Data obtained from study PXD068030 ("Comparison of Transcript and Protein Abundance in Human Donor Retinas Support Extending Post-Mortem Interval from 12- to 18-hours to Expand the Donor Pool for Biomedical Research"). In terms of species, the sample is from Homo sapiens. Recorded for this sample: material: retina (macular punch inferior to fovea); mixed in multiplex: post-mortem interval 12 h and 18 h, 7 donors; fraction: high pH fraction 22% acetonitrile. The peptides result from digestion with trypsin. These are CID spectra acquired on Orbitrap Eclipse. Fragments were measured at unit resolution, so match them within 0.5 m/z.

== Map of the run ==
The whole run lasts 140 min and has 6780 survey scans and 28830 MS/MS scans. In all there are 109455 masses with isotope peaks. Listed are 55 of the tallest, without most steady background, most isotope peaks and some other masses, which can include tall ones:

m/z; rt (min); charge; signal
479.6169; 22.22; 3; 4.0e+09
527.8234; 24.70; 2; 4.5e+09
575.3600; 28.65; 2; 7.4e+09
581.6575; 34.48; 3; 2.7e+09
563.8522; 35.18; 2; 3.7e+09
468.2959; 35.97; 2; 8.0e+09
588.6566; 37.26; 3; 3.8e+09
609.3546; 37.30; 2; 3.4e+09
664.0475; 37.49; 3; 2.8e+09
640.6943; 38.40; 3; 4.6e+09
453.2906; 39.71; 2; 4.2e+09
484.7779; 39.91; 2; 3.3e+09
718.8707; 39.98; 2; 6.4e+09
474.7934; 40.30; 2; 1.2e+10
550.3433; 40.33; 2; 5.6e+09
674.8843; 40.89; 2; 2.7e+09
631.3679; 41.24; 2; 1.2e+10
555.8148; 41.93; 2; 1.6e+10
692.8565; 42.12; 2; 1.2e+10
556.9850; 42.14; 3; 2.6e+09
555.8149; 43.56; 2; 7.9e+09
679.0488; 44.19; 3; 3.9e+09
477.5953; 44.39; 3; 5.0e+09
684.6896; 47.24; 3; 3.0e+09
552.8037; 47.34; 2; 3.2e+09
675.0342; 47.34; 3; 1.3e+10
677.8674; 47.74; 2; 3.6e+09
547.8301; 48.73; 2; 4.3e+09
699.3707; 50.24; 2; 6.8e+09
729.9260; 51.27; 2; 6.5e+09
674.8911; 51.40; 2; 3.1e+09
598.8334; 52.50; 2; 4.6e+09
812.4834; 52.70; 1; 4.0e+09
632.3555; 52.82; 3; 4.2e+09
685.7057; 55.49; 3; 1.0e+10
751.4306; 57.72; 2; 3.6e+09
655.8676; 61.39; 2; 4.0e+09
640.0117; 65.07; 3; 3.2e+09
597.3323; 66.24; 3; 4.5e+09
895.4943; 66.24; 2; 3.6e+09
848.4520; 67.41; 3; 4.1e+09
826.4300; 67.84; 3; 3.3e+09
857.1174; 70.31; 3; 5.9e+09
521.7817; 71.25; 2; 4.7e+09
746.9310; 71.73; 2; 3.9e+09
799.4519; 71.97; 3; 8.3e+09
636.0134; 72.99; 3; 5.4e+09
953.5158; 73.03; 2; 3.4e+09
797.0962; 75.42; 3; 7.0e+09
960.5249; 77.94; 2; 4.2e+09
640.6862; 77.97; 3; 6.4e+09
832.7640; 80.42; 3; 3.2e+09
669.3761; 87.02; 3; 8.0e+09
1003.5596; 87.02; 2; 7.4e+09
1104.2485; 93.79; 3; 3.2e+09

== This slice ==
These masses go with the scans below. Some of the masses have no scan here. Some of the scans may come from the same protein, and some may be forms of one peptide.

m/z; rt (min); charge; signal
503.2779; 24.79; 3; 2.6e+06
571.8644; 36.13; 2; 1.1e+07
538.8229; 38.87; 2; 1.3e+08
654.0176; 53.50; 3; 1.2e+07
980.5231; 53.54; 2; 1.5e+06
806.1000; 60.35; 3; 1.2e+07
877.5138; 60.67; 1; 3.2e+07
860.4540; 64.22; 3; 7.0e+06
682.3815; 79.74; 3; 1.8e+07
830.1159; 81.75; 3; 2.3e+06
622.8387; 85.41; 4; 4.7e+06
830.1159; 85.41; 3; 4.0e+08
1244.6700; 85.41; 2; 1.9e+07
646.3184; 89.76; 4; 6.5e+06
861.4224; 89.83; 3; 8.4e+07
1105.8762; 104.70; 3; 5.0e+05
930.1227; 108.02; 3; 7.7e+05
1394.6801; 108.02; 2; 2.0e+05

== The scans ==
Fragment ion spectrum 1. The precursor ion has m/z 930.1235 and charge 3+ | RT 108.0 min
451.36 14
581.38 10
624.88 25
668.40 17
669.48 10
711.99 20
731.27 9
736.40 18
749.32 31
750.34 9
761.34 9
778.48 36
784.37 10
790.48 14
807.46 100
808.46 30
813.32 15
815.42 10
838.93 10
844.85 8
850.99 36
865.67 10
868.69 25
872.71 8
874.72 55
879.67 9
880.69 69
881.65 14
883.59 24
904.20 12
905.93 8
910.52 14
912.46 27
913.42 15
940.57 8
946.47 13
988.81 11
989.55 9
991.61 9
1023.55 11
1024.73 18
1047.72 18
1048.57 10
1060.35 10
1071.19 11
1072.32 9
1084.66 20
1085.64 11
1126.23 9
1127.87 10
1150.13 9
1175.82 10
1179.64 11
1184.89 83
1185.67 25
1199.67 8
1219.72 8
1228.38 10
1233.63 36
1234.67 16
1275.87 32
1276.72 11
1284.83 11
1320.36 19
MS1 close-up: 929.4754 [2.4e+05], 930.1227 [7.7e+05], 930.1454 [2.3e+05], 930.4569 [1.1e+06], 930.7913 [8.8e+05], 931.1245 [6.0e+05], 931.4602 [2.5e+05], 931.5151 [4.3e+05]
Assignments:
m/z 910.52: y8
m/z 1023.55: y9 +L
m/z 1233.63: y11 +PI
m/z 736.40: b4
m/z 807.46: b5 +A
m/z 991.61: b7 +PS
m/z 1179.64: b9 +ST
m/z 778.48: b13(2+)
m/z 883.59: b15(2+) +PI
m/z 1071.19: b18(2+) +LDF
m/z 1184.89: b20(2+) +NI
m/z 1228.38: b21(2+) +S
m/z 1284.83: b22(2+) +L
m/z 1320.36: b23(2+) +A
m/z 874.72: b15-H2O(2+)
m/z 1275.87: b22-H2O(2+)
m/z 808.46: b5 13C
m/z 1234.67: y11 13C
First choice: (+304.21)-QDSTAPSSTSSSDPILDFNISLAM (confidence 90%)

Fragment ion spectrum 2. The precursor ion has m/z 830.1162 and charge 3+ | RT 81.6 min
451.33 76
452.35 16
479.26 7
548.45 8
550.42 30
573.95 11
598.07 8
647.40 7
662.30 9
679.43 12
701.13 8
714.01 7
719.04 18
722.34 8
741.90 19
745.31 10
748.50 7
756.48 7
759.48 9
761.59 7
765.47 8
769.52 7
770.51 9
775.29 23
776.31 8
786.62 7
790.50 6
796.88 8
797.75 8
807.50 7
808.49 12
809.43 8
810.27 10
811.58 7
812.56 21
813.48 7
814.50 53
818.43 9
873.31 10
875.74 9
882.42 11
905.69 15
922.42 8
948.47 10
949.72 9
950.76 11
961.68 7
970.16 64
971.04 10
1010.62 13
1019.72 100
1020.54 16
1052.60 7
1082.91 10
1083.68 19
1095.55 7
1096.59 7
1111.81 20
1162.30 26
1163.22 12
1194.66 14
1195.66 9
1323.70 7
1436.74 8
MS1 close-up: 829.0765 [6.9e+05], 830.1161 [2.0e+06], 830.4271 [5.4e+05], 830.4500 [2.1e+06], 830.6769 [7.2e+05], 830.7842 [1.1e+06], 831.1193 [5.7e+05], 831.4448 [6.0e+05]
Assignments:
m/z 451.33: y1 +K(+304.21)
m/z 550.42: y2 +V
m/z 679.43: y3 +E
m/z 808.49: y4 +E
m/z 1052.60: y6 +DE
m/z 479.26: b2 +(+304.21)-SS
m/z 647.40: b4 +PA
m/z 748.50: b5 +T
m/z 1095.55: b8 +SLF
m/z 548.45: b8(2+)
m/z 1194.66: b9 +V
m/z 598.07: b9(2+)
m/z 1323.70: b10 +E
m/z 662.30: b10(2+)
m/z 1436.74: b11 +L
m/z 719.04: b11(2+)
m/z 905.69: b14(2+) +DEE
m/z 970.16: b15(2+) +E
m/z 1019.72: b16(2+) +V
m/z 790.50: y4-H2O
m/z 1010.62: b16-H2O(2+)
m/z 807.50: a6
m/z 818.43: y11-H2O(2+) or b6-NH3
m/z 452.35: y1 13C
m/z 809.43: y4 13C
m/z 1195.66: b9 13C
First choice: (+304.21)-SSPATSLFVELDEEEVK(+304.21) (confidence 99%)

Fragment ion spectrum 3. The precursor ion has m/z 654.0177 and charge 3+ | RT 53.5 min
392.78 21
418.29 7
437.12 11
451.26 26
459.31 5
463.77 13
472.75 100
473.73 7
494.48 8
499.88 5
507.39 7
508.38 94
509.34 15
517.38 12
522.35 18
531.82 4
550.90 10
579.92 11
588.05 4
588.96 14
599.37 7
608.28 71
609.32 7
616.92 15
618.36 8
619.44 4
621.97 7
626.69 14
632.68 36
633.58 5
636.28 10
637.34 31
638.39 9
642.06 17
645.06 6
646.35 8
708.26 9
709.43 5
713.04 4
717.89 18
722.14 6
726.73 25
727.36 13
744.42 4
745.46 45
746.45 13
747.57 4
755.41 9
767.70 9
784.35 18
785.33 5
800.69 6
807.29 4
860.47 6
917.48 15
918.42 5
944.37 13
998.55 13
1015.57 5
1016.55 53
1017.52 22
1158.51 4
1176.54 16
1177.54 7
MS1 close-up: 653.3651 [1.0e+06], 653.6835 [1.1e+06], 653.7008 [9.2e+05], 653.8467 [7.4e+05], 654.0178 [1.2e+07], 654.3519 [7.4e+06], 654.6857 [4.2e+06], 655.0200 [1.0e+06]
Assignments:
m/z 451.26: y1 +K(+304.21)
m/z 508.38: y2 +G
m/z 637.34: y3 +E
m/z 784.35: y4 +M(+15.99)
m/z 392.78: y4(2+)
m/z 944.37: y5 +C(+57.02)
m/z 472.75: y5(2+)
m/z 522.35: y6(2+) +V
m/z 550.90: y7(2+) +G
m/z 608.28: y8(2+) +N(+0.98)
m/z 418.29: b1 +(+304.21)-I
m/z 517.38: b2 +V
m/z 646.35: b3 +E
m/z 745.46: b4 +V
m/z 860.47: b5 +N(+0.98)
m/z 917.48: b6 +G
m/z 459.31: b6(2+)
m/z 1016.55: b7 +V
m/z 1176.54: b8 +C(+57.02)
m/z 588.96: b8(2+)
m/z 726.73: b10(2+) +M(+15.99)E
m/z 755.41: b11(2+) +G
m/z 998.55: b7-H2O
m/z 499.88: b7-H2O(2+)
m/z 579.92: b8-H2O(2+)
m/z 717.89: b10-H2O(2+)
m/z 618.36: a3
m/z 509.34: y2 13C
m/z 638.39: y3 13C
m/z 746.45: b4 13C
m/z 785.33: y4 13C
m/z 918.42: b6 13C
m/z 1017.52: b7 13C
m/z 1177.54: b8 13C
First choice: (+304.21)-IVEVN(+0.98)GVC(+57.02)M(+15.99)EGK(+304.21) (confidence 98%)

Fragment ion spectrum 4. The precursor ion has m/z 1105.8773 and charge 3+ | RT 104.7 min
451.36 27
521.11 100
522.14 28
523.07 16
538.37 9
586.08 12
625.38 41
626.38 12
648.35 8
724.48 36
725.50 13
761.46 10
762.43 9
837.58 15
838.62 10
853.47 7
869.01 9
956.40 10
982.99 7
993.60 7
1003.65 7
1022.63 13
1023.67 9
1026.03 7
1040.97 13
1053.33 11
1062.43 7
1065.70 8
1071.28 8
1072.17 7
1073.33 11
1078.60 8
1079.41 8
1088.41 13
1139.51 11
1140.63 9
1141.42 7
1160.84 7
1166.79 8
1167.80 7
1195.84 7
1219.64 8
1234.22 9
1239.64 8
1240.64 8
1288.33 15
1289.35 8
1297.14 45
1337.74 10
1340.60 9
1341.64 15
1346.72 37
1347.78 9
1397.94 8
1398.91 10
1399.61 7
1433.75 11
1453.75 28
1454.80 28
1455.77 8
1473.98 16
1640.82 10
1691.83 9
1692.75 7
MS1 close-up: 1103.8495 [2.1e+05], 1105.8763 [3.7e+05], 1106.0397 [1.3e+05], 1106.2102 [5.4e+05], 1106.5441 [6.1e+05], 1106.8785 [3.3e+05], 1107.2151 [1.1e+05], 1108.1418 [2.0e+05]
Assignments:
m/z 451.36: y1 +K(+304.21)
m/z 538.37: y2 +S
m/z 625.38: y3 +S
m/z 724.48: y4 +V
m/z 837.58: y5 +I
m/z 1022.63: y7 +GQ
m/z 1399.61: y22(2+)
m/z 648.35: b3 +(+304.21)-TIE
m/z 761.46: b4 +L
m/z 1078.60: b7 +SDD
m/z 1340.60: b9 +DF
m/z 1453.75: b10 +L
m/z 1219.64: y9-NH3
m/z 626.38: y3 13C
m/z 725.50: y4 13C
m/z 838.62: y5 13C
m/z 1023.67: y7 13C
m/z 1454.80: b10 13C
First choice: (+304.21)-TIELSDDDFLGEC(+57.02)EC(+47.98)TLGQIVSSK(+304.21) (confidence 85%) / anything else (confidence 15%)

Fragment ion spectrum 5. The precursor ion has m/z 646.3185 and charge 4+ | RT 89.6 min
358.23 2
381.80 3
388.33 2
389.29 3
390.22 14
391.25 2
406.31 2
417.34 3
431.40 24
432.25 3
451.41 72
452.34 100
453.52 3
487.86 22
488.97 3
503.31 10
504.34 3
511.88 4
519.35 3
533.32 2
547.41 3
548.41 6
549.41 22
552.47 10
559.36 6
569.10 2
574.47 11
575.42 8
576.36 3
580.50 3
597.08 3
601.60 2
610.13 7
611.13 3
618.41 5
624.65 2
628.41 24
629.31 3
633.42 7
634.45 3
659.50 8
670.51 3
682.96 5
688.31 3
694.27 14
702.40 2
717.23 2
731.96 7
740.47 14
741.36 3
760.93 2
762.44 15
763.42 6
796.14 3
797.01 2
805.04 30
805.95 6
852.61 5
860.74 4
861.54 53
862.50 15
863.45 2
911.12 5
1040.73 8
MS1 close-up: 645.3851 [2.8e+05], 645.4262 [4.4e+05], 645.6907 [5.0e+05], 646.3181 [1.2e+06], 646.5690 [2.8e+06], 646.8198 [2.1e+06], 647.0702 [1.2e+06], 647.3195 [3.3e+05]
Assignments:
m/z 390.22: y3 +SQR
m/z 503.31: y4 +L
m/z 574.47: y5 +A
m/z 702.40: y6 +Q
m/z 633.42: y10(2+)
m/z 682.96: y11(2+) +V
m/z 740.47: y12(2+) +D
m/z 805.04: y13(2+) +E
m/z 911.12: y15(2+) +VL
m/z 406.31: b1 +(+304.21)-T
m/z 519.35: b2 +L
m/z 762.44: b4 +DQ
m/z 431.40: b5(2+) +V
m/z 487.86: b6(2+) +L
m/z 552.47: b7(2+) +E
m/z 659.50: b9(2+) +DV
m/z 861.54: b5 or y14(2+)
m/z 391.25: y3 13C
m/z 504.34: y4 13C
m/z 763.42: b4 13C
First choice: (+304.21)-TLDQVLEDVDQC(+57.02)C(+57.02)QALSQR (confidence 99%)

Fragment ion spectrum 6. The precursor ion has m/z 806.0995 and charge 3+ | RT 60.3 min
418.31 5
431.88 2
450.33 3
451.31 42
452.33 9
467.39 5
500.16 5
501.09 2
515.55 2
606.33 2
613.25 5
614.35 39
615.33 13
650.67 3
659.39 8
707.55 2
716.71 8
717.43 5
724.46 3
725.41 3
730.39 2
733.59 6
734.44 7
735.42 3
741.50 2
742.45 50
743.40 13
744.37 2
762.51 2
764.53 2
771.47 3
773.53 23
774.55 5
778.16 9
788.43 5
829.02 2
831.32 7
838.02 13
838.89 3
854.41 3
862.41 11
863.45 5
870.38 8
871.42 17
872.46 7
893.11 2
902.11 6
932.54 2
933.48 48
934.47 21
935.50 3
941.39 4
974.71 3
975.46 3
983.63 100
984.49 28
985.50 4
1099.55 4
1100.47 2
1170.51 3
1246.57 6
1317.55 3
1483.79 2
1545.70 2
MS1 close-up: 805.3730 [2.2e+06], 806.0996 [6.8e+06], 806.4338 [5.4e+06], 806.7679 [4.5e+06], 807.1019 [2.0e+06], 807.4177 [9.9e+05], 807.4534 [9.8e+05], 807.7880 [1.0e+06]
Assignments:
m/z 451.31: y1 +K(+304.21)
m/z 614.35: y2 +Y
m/z 871.42: y4 +EQ
m/z 984.49: y5 +L
m/z 1170.51: y7 +AD
m/z 1483.79: y10 +PSE
m/z 778.16: y11(2+) +A
m/z 418.31: b1 +(+304.21)-I
m/z 606.33: b3 +ST
m/z 734.44: b4 +Q
m/z 862.41: b5 +Q
m/z 933.48: b6 +A
m/z 1246.57: b9 +PSE
m/z 659.39: b10(2+) +A
m/z 1545.70: b12 +DL
m/z 773.53: b12(2+)
m/z 838.02: b13(2+) +E
m/z 983.63: b15(2+) +QY
m/z 724.46: y3-H2O
m/z 854.41: y4-NH3
m/z 742.45: y3 or y10(2+)
m/z 452.33: y1 13C
m/z 615.33: y2 13C
m/z 735.42: b4 13C
m/z 863.45: b5 13C
m/z 872.46: y4 13C
m/z 934.47: b6 13C
m/z 985.50: y5 13C
First choice: (+304.21)-ISTQQAPSEADLEQYK(+304.21) (confidence 99%)

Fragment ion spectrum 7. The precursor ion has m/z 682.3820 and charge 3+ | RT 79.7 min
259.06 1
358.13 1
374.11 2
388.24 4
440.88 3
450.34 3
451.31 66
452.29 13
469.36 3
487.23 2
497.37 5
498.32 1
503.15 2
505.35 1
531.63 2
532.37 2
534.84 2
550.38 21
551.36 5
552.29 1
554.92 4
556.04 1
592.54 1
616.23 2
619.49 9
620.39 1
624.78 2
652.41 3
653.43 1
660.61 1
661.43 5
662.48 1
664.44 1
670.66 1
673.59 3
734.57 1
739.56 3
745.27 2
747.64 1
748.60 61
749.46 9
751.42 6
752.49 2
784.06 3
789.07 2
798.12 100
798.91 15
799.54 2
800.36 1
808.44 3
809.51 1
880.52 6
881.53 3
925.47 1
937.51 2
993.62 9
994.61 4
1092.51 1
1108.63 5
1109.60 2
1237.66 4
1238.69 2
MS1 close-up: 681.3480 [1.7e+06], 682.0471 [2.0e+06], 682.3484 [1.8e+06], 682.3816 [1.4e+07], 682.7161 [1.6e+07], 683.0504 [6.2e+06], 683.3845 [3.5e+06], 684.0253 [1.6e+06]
Compared with scan 2, this peptide measures about 443.20 Da lighter. Shared peaks include scan 2's y1, y2 and y4. Shifted by that mass, divided by the ion's charge: that scan's b8 to 652.41 (b3 here), b9 to 751.42 (b4 here), b10 to 880.52 (b5 here), b11 to 993.62 (b6 here), b11(2+) to 497.37 (b6(2+) here).
Assignments:
m/z 451.31: y1 +K(+304.21)
m/z 550.38: y2 +V
m/z 808.44: y4 +EE
m/z 469.36: y5(2+) +E
m/z 652.41: b3 +(+304.21)-SLF
m/z 751.42: b4 +V
m/z 880.52: b5 +E
m/z 993.62: b6 +L
m/z 497.37: b6(2+)
m/z 1108.63: b7 +D
m/z 554.92: b7(2+)
m/z 1237.66: b8 +E
m/z 619.49: b8(2+)
m/z 748.60: b10(2+) +EE
m/z 798.12: b11(2+) +V
m/z 532.37: y2-H2O
m/z 661.43: y3-H2O
m/z 739.56: b10-H2O(2+)
m/z 789.07: b11-H2O(2+)
m/z 452.29: y1 13C
m/z 551.36: y2 13C
m/z 653.43: b3 13C
m/z 662.48: y3-H2O 13C
m/z 752.49: b4 13C
m/z 809.51: y4 13C
m/z 881.53: b5 13C
m/z 994.61: b6 13C
m/z 1109.60: b7 13C
m/z 1238.69: b8 13C
First choice: (+304.21)-SLFVELDEEEVK(+304.21) (confidence 99%)

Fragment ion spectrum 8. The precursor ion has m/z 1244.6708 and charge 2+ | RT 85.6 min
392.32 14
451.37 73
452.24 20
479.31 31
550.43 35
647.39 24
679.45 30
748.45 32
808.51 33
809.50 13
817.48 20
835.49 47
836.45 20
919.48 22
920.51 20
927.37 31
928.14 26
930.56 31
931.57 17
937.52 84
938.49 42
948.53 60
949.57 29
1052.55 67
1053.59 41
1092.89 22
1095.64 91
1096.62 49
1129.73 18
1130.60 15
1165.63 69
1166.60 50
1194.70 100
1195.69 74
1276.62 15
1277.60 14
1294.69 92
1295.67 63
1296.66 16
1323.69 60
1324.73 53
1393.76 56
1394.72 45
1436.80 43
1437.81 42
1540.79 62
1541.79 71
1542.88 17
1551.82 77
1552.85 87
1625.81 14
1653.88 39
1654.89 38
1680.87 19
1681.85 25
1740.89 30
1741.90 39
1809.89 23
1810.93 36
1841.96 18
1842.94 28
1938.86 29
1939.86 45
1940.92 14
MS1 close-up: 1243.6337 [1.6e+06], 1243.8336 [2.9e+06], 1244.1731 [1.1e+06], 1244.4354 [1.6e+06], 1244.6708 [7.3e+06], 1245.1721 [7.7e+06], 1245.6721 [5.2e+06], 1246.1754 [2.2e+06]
The same neutral mass as scan 2, in a different charge state, but 4 min later. Recurring here: that scan's b9, b10, b11, y1, y2, y3, y4 and y6.
Assignments:
m/z 451.37: y1 +K(+304.21)
m/z 550.43: y2 +V
m/z 679.45: y3 +E
m/z 808.51: y4 +E
m/z 937.52: y5 +E
m/z 1052.55: y6 +D
m/z 1165.63: y7 +L
m/z 1294.69: y8 +E
m/z 1393.76: y9 +V
m/z 1540.79: y10 +F
m/z 1653.88: y11 +L
m/z 1740.89: y12 +S
m/z 1841.96: y13 +T
m/z 392.32: b1 +(+304.21)-S
m/z 479.31: b2 +S
m/z 647.39: b4 +PA
m/z 748.45: b5 +T
m/z 835.49: b6 +S
m/z 948.53: b7 +L
m/z 1095.64: b8 +F
m/z 1194.70: b9 +V
m/z 1323.69: b10 +E
m/z 1436.80: b11 +L
m/z 1551.82: b12 +D
m/z 1680.87: b13 +E
m/z 1809.89: b14 +E
m/z 1938.86: b15 +E
m/z 919.48: y5-H2O
m/z 1276.62: y8-H2O
m/z 817.48: b6-H2O
m/z 930.56: b7-H2O
m/z 452.24: y1 13C
m/z 809.50: y4 13C
m/z 836.45: b6 13C
m/z 931.57: b7-H2O 13C
m/z 938.49: y5 13C
m/z 949.57: b7 13C
m/z 1053.59: y6 13C
m/z 1096.62: b8 13C
m/z 1166.60: y7 13C
m/z 1195.69: b9 13C
m/z 1295.67: y8 13C
m/z 1324.73: b10 13C
m/z 1394.72: y9 13C
m/z 1437.81: b11 13C
m/z 1541.79: y10 13C
m/z 1552.85: b12 13C
m/z 1654.89: y11 13C
m/z 1741.90: y12 13C
First choice: (+304.21)-SSPATSLFVELDEEEVK(+304.21) (confidence 99%)

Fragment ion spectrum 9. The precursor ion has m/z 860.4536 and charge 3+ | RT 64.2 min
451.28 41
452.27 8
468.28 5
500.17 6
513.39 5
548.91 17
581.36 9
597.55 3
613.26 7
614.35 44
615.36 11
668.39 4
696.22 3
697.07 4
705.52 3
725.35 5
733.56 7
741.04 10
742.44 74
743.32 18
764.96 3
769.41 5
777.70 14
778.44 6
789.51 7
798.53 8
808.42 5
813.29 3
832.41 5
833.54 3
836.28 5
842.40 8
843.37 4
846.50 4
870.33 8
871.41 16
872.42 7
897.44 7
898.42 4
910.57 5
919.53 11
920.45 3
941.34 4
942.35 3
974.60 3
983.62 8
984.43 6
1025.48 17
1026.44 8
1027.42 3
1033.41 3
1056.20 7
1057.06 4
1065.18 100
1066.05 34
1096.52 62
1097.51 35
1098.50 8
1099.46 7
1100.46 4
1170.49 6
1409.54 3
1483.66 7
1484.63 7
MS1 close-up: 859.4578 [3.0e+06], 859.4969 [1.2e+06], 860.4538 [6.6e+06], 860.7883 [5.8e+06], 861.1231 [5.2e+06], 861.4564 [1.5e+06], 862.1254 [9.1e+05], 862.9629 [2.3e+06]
Compared with scan 6, this peptide measures about 163.06 Da heavier. The peaks in common include scan 6's y1, y2, y4, y7, y10 and y11(2+). Shifted by that mass: that scan's b1 to 581.36 (b2 here), b3 to 769.41 (b4 here), b4 to 897.44 (b5 here), b5 to 1025.48 (b6 here), b6 to 1096.52 (b7 here).
Assignments:
m/z 451.28: y1 +K(+304.21)
m/z 614.35: y2 +Y
m/z 871.41: y4 +EQ
m/z 1170.49: y7 +ADL
m/z 1483.66: y10 +PSE
m/z 777.70: y11(2+) +A
m/z 468.28: b1 +(+304.21)-Y
m/z 581.36: b2 +I
m/z 668.39: b3 +S
m/z 769.41: b4 +T
m/z 897.44: b5 +Q
m/z 1025.48: b6 +Q
m/z 1096.52: b7 +A
m/z 548.91: b7(2+)
m/z 741.04: b11(2+)
m/z 798.53: b12(2+) +D
m/z 919.53: b14(2+) +LE
m/z 983.62: b15(2+) +Q
m/z 1065.18: b16(2+) +Y
m/z 725.35: y3-NH3
m/z 742.44: y3 or y10(2+)
m/z 452.27: y1 13C
m/z 615.36: y2 13C
m/z 872.42: y4 13C
m/z 898.42: b5 13C
m/z 1026.44: b6 13C
m/z 1097.51: b7 13C
m/z 1484.63: y10 13C
First choice: (+304.21)-YISTQQAPSEADLEQYK(+304.21) (confidence 99%)

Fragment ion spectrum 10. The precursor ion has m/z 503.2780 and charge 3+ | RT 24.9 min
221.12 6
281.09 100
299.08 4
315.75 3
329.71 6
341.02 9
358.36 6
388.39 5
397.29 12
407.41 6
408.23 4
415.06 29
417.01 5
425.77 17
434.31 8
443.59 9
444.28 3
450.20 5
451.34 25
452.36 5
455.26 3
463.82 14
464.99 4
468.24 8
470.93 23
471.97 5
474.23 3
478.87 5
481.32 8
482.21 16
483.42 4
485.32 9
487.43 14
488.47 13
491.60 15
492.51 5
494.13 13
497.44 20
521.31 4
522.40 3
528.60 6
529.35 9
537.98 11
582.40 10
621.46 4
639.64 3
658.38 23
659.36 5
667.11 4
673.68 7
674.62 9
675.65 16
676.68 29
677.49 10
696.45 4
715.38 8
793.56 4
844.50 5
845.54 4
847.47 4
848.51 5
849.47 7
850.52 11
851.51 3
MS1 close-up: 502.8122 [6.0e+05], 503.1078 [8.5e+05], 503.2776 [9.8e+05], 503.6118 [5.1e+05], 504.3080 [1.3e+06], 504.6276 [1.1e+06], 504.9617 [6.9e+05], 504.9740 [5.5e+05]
Assignments:
m/z 451.34: y1 +K(+304.21)
m/z 582.40: y2 +M
m/z 696.45: y3 +N
m/z 793.56: y4 +P
m/z 397.29: y4(2+)
m/z 850.52: y5 +G
m/z 425.77: y5(2+)
m/z 494.13: y6(2+) +H
m/z 537.98: y7(2+) +S
m/z 521.31: b2 +(+304.21)-ES
m/z 658.38: b3 +H
m/z 715.38: b4 +G
m/z 358.36: b4(2+)
m/z 463.82: b6(2+) +PN
m/z 497.44: precursor-H2O(3+)
m/z 452.36: y1 13C
m/z 659.36: b3 13C
m/z 851.51: y5 13C
First choice: (+304.21)-ESHGPNMK(+304.21) (confidence 99%)

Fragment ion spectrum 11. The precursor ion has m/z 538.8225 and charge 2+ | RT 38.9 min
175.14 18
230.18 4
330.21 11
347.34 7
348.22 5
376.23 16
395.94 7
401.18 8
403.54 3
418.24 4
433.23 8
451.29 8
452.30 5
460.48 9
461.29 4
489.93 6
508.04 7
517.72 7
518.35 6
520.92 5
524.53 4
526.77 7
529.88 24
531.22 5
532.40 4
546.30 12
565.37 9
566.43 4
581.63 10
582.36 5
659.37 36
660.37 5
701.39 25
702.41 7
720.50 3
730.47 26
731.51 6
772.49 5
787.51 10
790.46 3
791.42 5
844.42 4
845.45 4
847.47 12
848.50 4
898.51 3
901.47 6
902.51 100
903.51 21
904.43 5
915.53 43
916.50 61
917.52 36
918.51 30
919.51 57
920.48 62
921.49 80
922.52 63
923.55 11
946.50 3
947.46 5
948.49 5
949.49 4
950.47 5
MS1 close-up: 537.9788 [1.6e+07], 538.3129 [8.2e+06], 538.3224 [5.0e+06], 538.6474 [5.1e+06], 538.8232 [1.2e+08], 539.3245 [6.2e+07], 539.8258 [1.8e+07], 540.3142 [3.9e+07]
Assignments:
m/z 175.14: y1 +R
m/z 418.24: y4 +AGD
m/z 531.22: y5 +L
m/z 701.39: y7 +GL
m/z 376.23: b1 +(+304.21)-A
m/z 433.23: b2 +G
m/z 546.30: b3 +L
m/z 659.37: b4 +L
m/z 730.47: b5 +A
m/z 787.51: b6 +G
m/z 902.51: b7 +D
m/z 330.21: y3-NH3
m/z 401.18: y4-NH3
m/z 518.35: a3
m/z 529.88: precursor-H2O(2+)
m/z 660.37: b4 13C
m/z 702.41: y7 13C
m/z 731.51: b5 13C
m/z 903.51: b7 13C
First choice: (+304.21)-AGLLAGDR (confidence 99%)

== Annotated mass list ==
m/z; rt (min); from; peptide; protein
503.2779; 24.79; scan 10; (+304.21)-ESHGPNMK(+304.21); IFT81
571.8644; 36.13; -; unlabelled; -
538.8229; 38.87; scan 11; (+304.21)-AGLLAGDR; NHERF1
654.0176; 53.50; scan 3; (+304.21)-IVEVN(+0.98)GVC(+57.02)M(+15.99)EGK(+304.21); NHERF1
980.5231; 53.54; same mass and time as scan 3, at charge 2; (+304.21)-IVEVN(+0.98)GVC(+57.02)M(+15.99)EGK(+304.21); NHERF1
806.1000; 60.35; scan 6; (+304.21)-ISTQQAPSEADLEQYK(+304.21); SCFD1
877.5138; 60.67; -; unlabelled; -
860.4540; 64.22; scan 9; (+304.21)-YISTQQAPSEADLEQYK(+304.21); SCFD1
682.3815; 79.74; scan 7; (+304.21)-SLFVELDEEEVK(+304.21); BCL2L13
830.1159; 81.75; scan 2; (+304.21)-SSPATSLFVELDEEEVK(+304.21); BCL2L13
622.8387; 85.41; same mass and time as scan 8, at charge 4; (+304.21)-SSPATSLFVELDEEEVK(+304.21); BCL2L13
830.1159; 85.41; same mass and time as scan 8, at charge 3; (+304.21)-SSPATSLFVELDEEEVK(+304.21); BCL2L13
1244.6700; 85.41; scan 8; (+304.21)-SSPATSLFVELDEEEVK(+304.21); BCL2L13
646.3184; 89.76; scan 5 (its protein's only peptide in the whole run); (+304.21)-TLDQVLEDVDQC(+57.02)C(+57.02)QALSQR; MTX2 (rests on one peptide)
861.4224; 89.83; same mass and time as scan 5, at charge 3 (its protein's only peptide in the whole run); (+304.21)-TLDQVLEDVDQC(+57.02)C(+57.02)QALSQR; MTX2 (rests on one peptide)
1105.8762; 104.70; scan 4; (+304.21)-TIELSDDDFLGEC(+57.02)EC(+47.98)TLGQIVSSK(+304.21); CPNE3
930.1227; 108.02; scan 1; (+304.21)-QDSTAPSSTSSSDPILDFNISLAM; NHERF1
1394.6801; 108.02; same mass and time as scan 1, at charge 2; (+304.21)-QDSTAPSSTSSSDPILDFNISLAM; NHERF1

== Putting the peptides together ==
- Scans 1, 3 and 11: 3 peptides of Na(+)/H(+) exchange regulatory cofactor NHE-RF1 (NHERF1, O14745). These scans cover residues 51-58, 199-210 and 306-329 of its 358 residues.
- Scans 2, 7 and 8: 2 peptides of Bcl-2-like protein 13 (BCL2L13, Q9BXK5). These scans cover residues 370-386 of its 485 residues.
- Scans 6 and 9: 2 peptides of Sec1 family domain-containing protein 1 (SCFD1, Q8WVM8). These scans cover residues 461-477 of its 642 residues.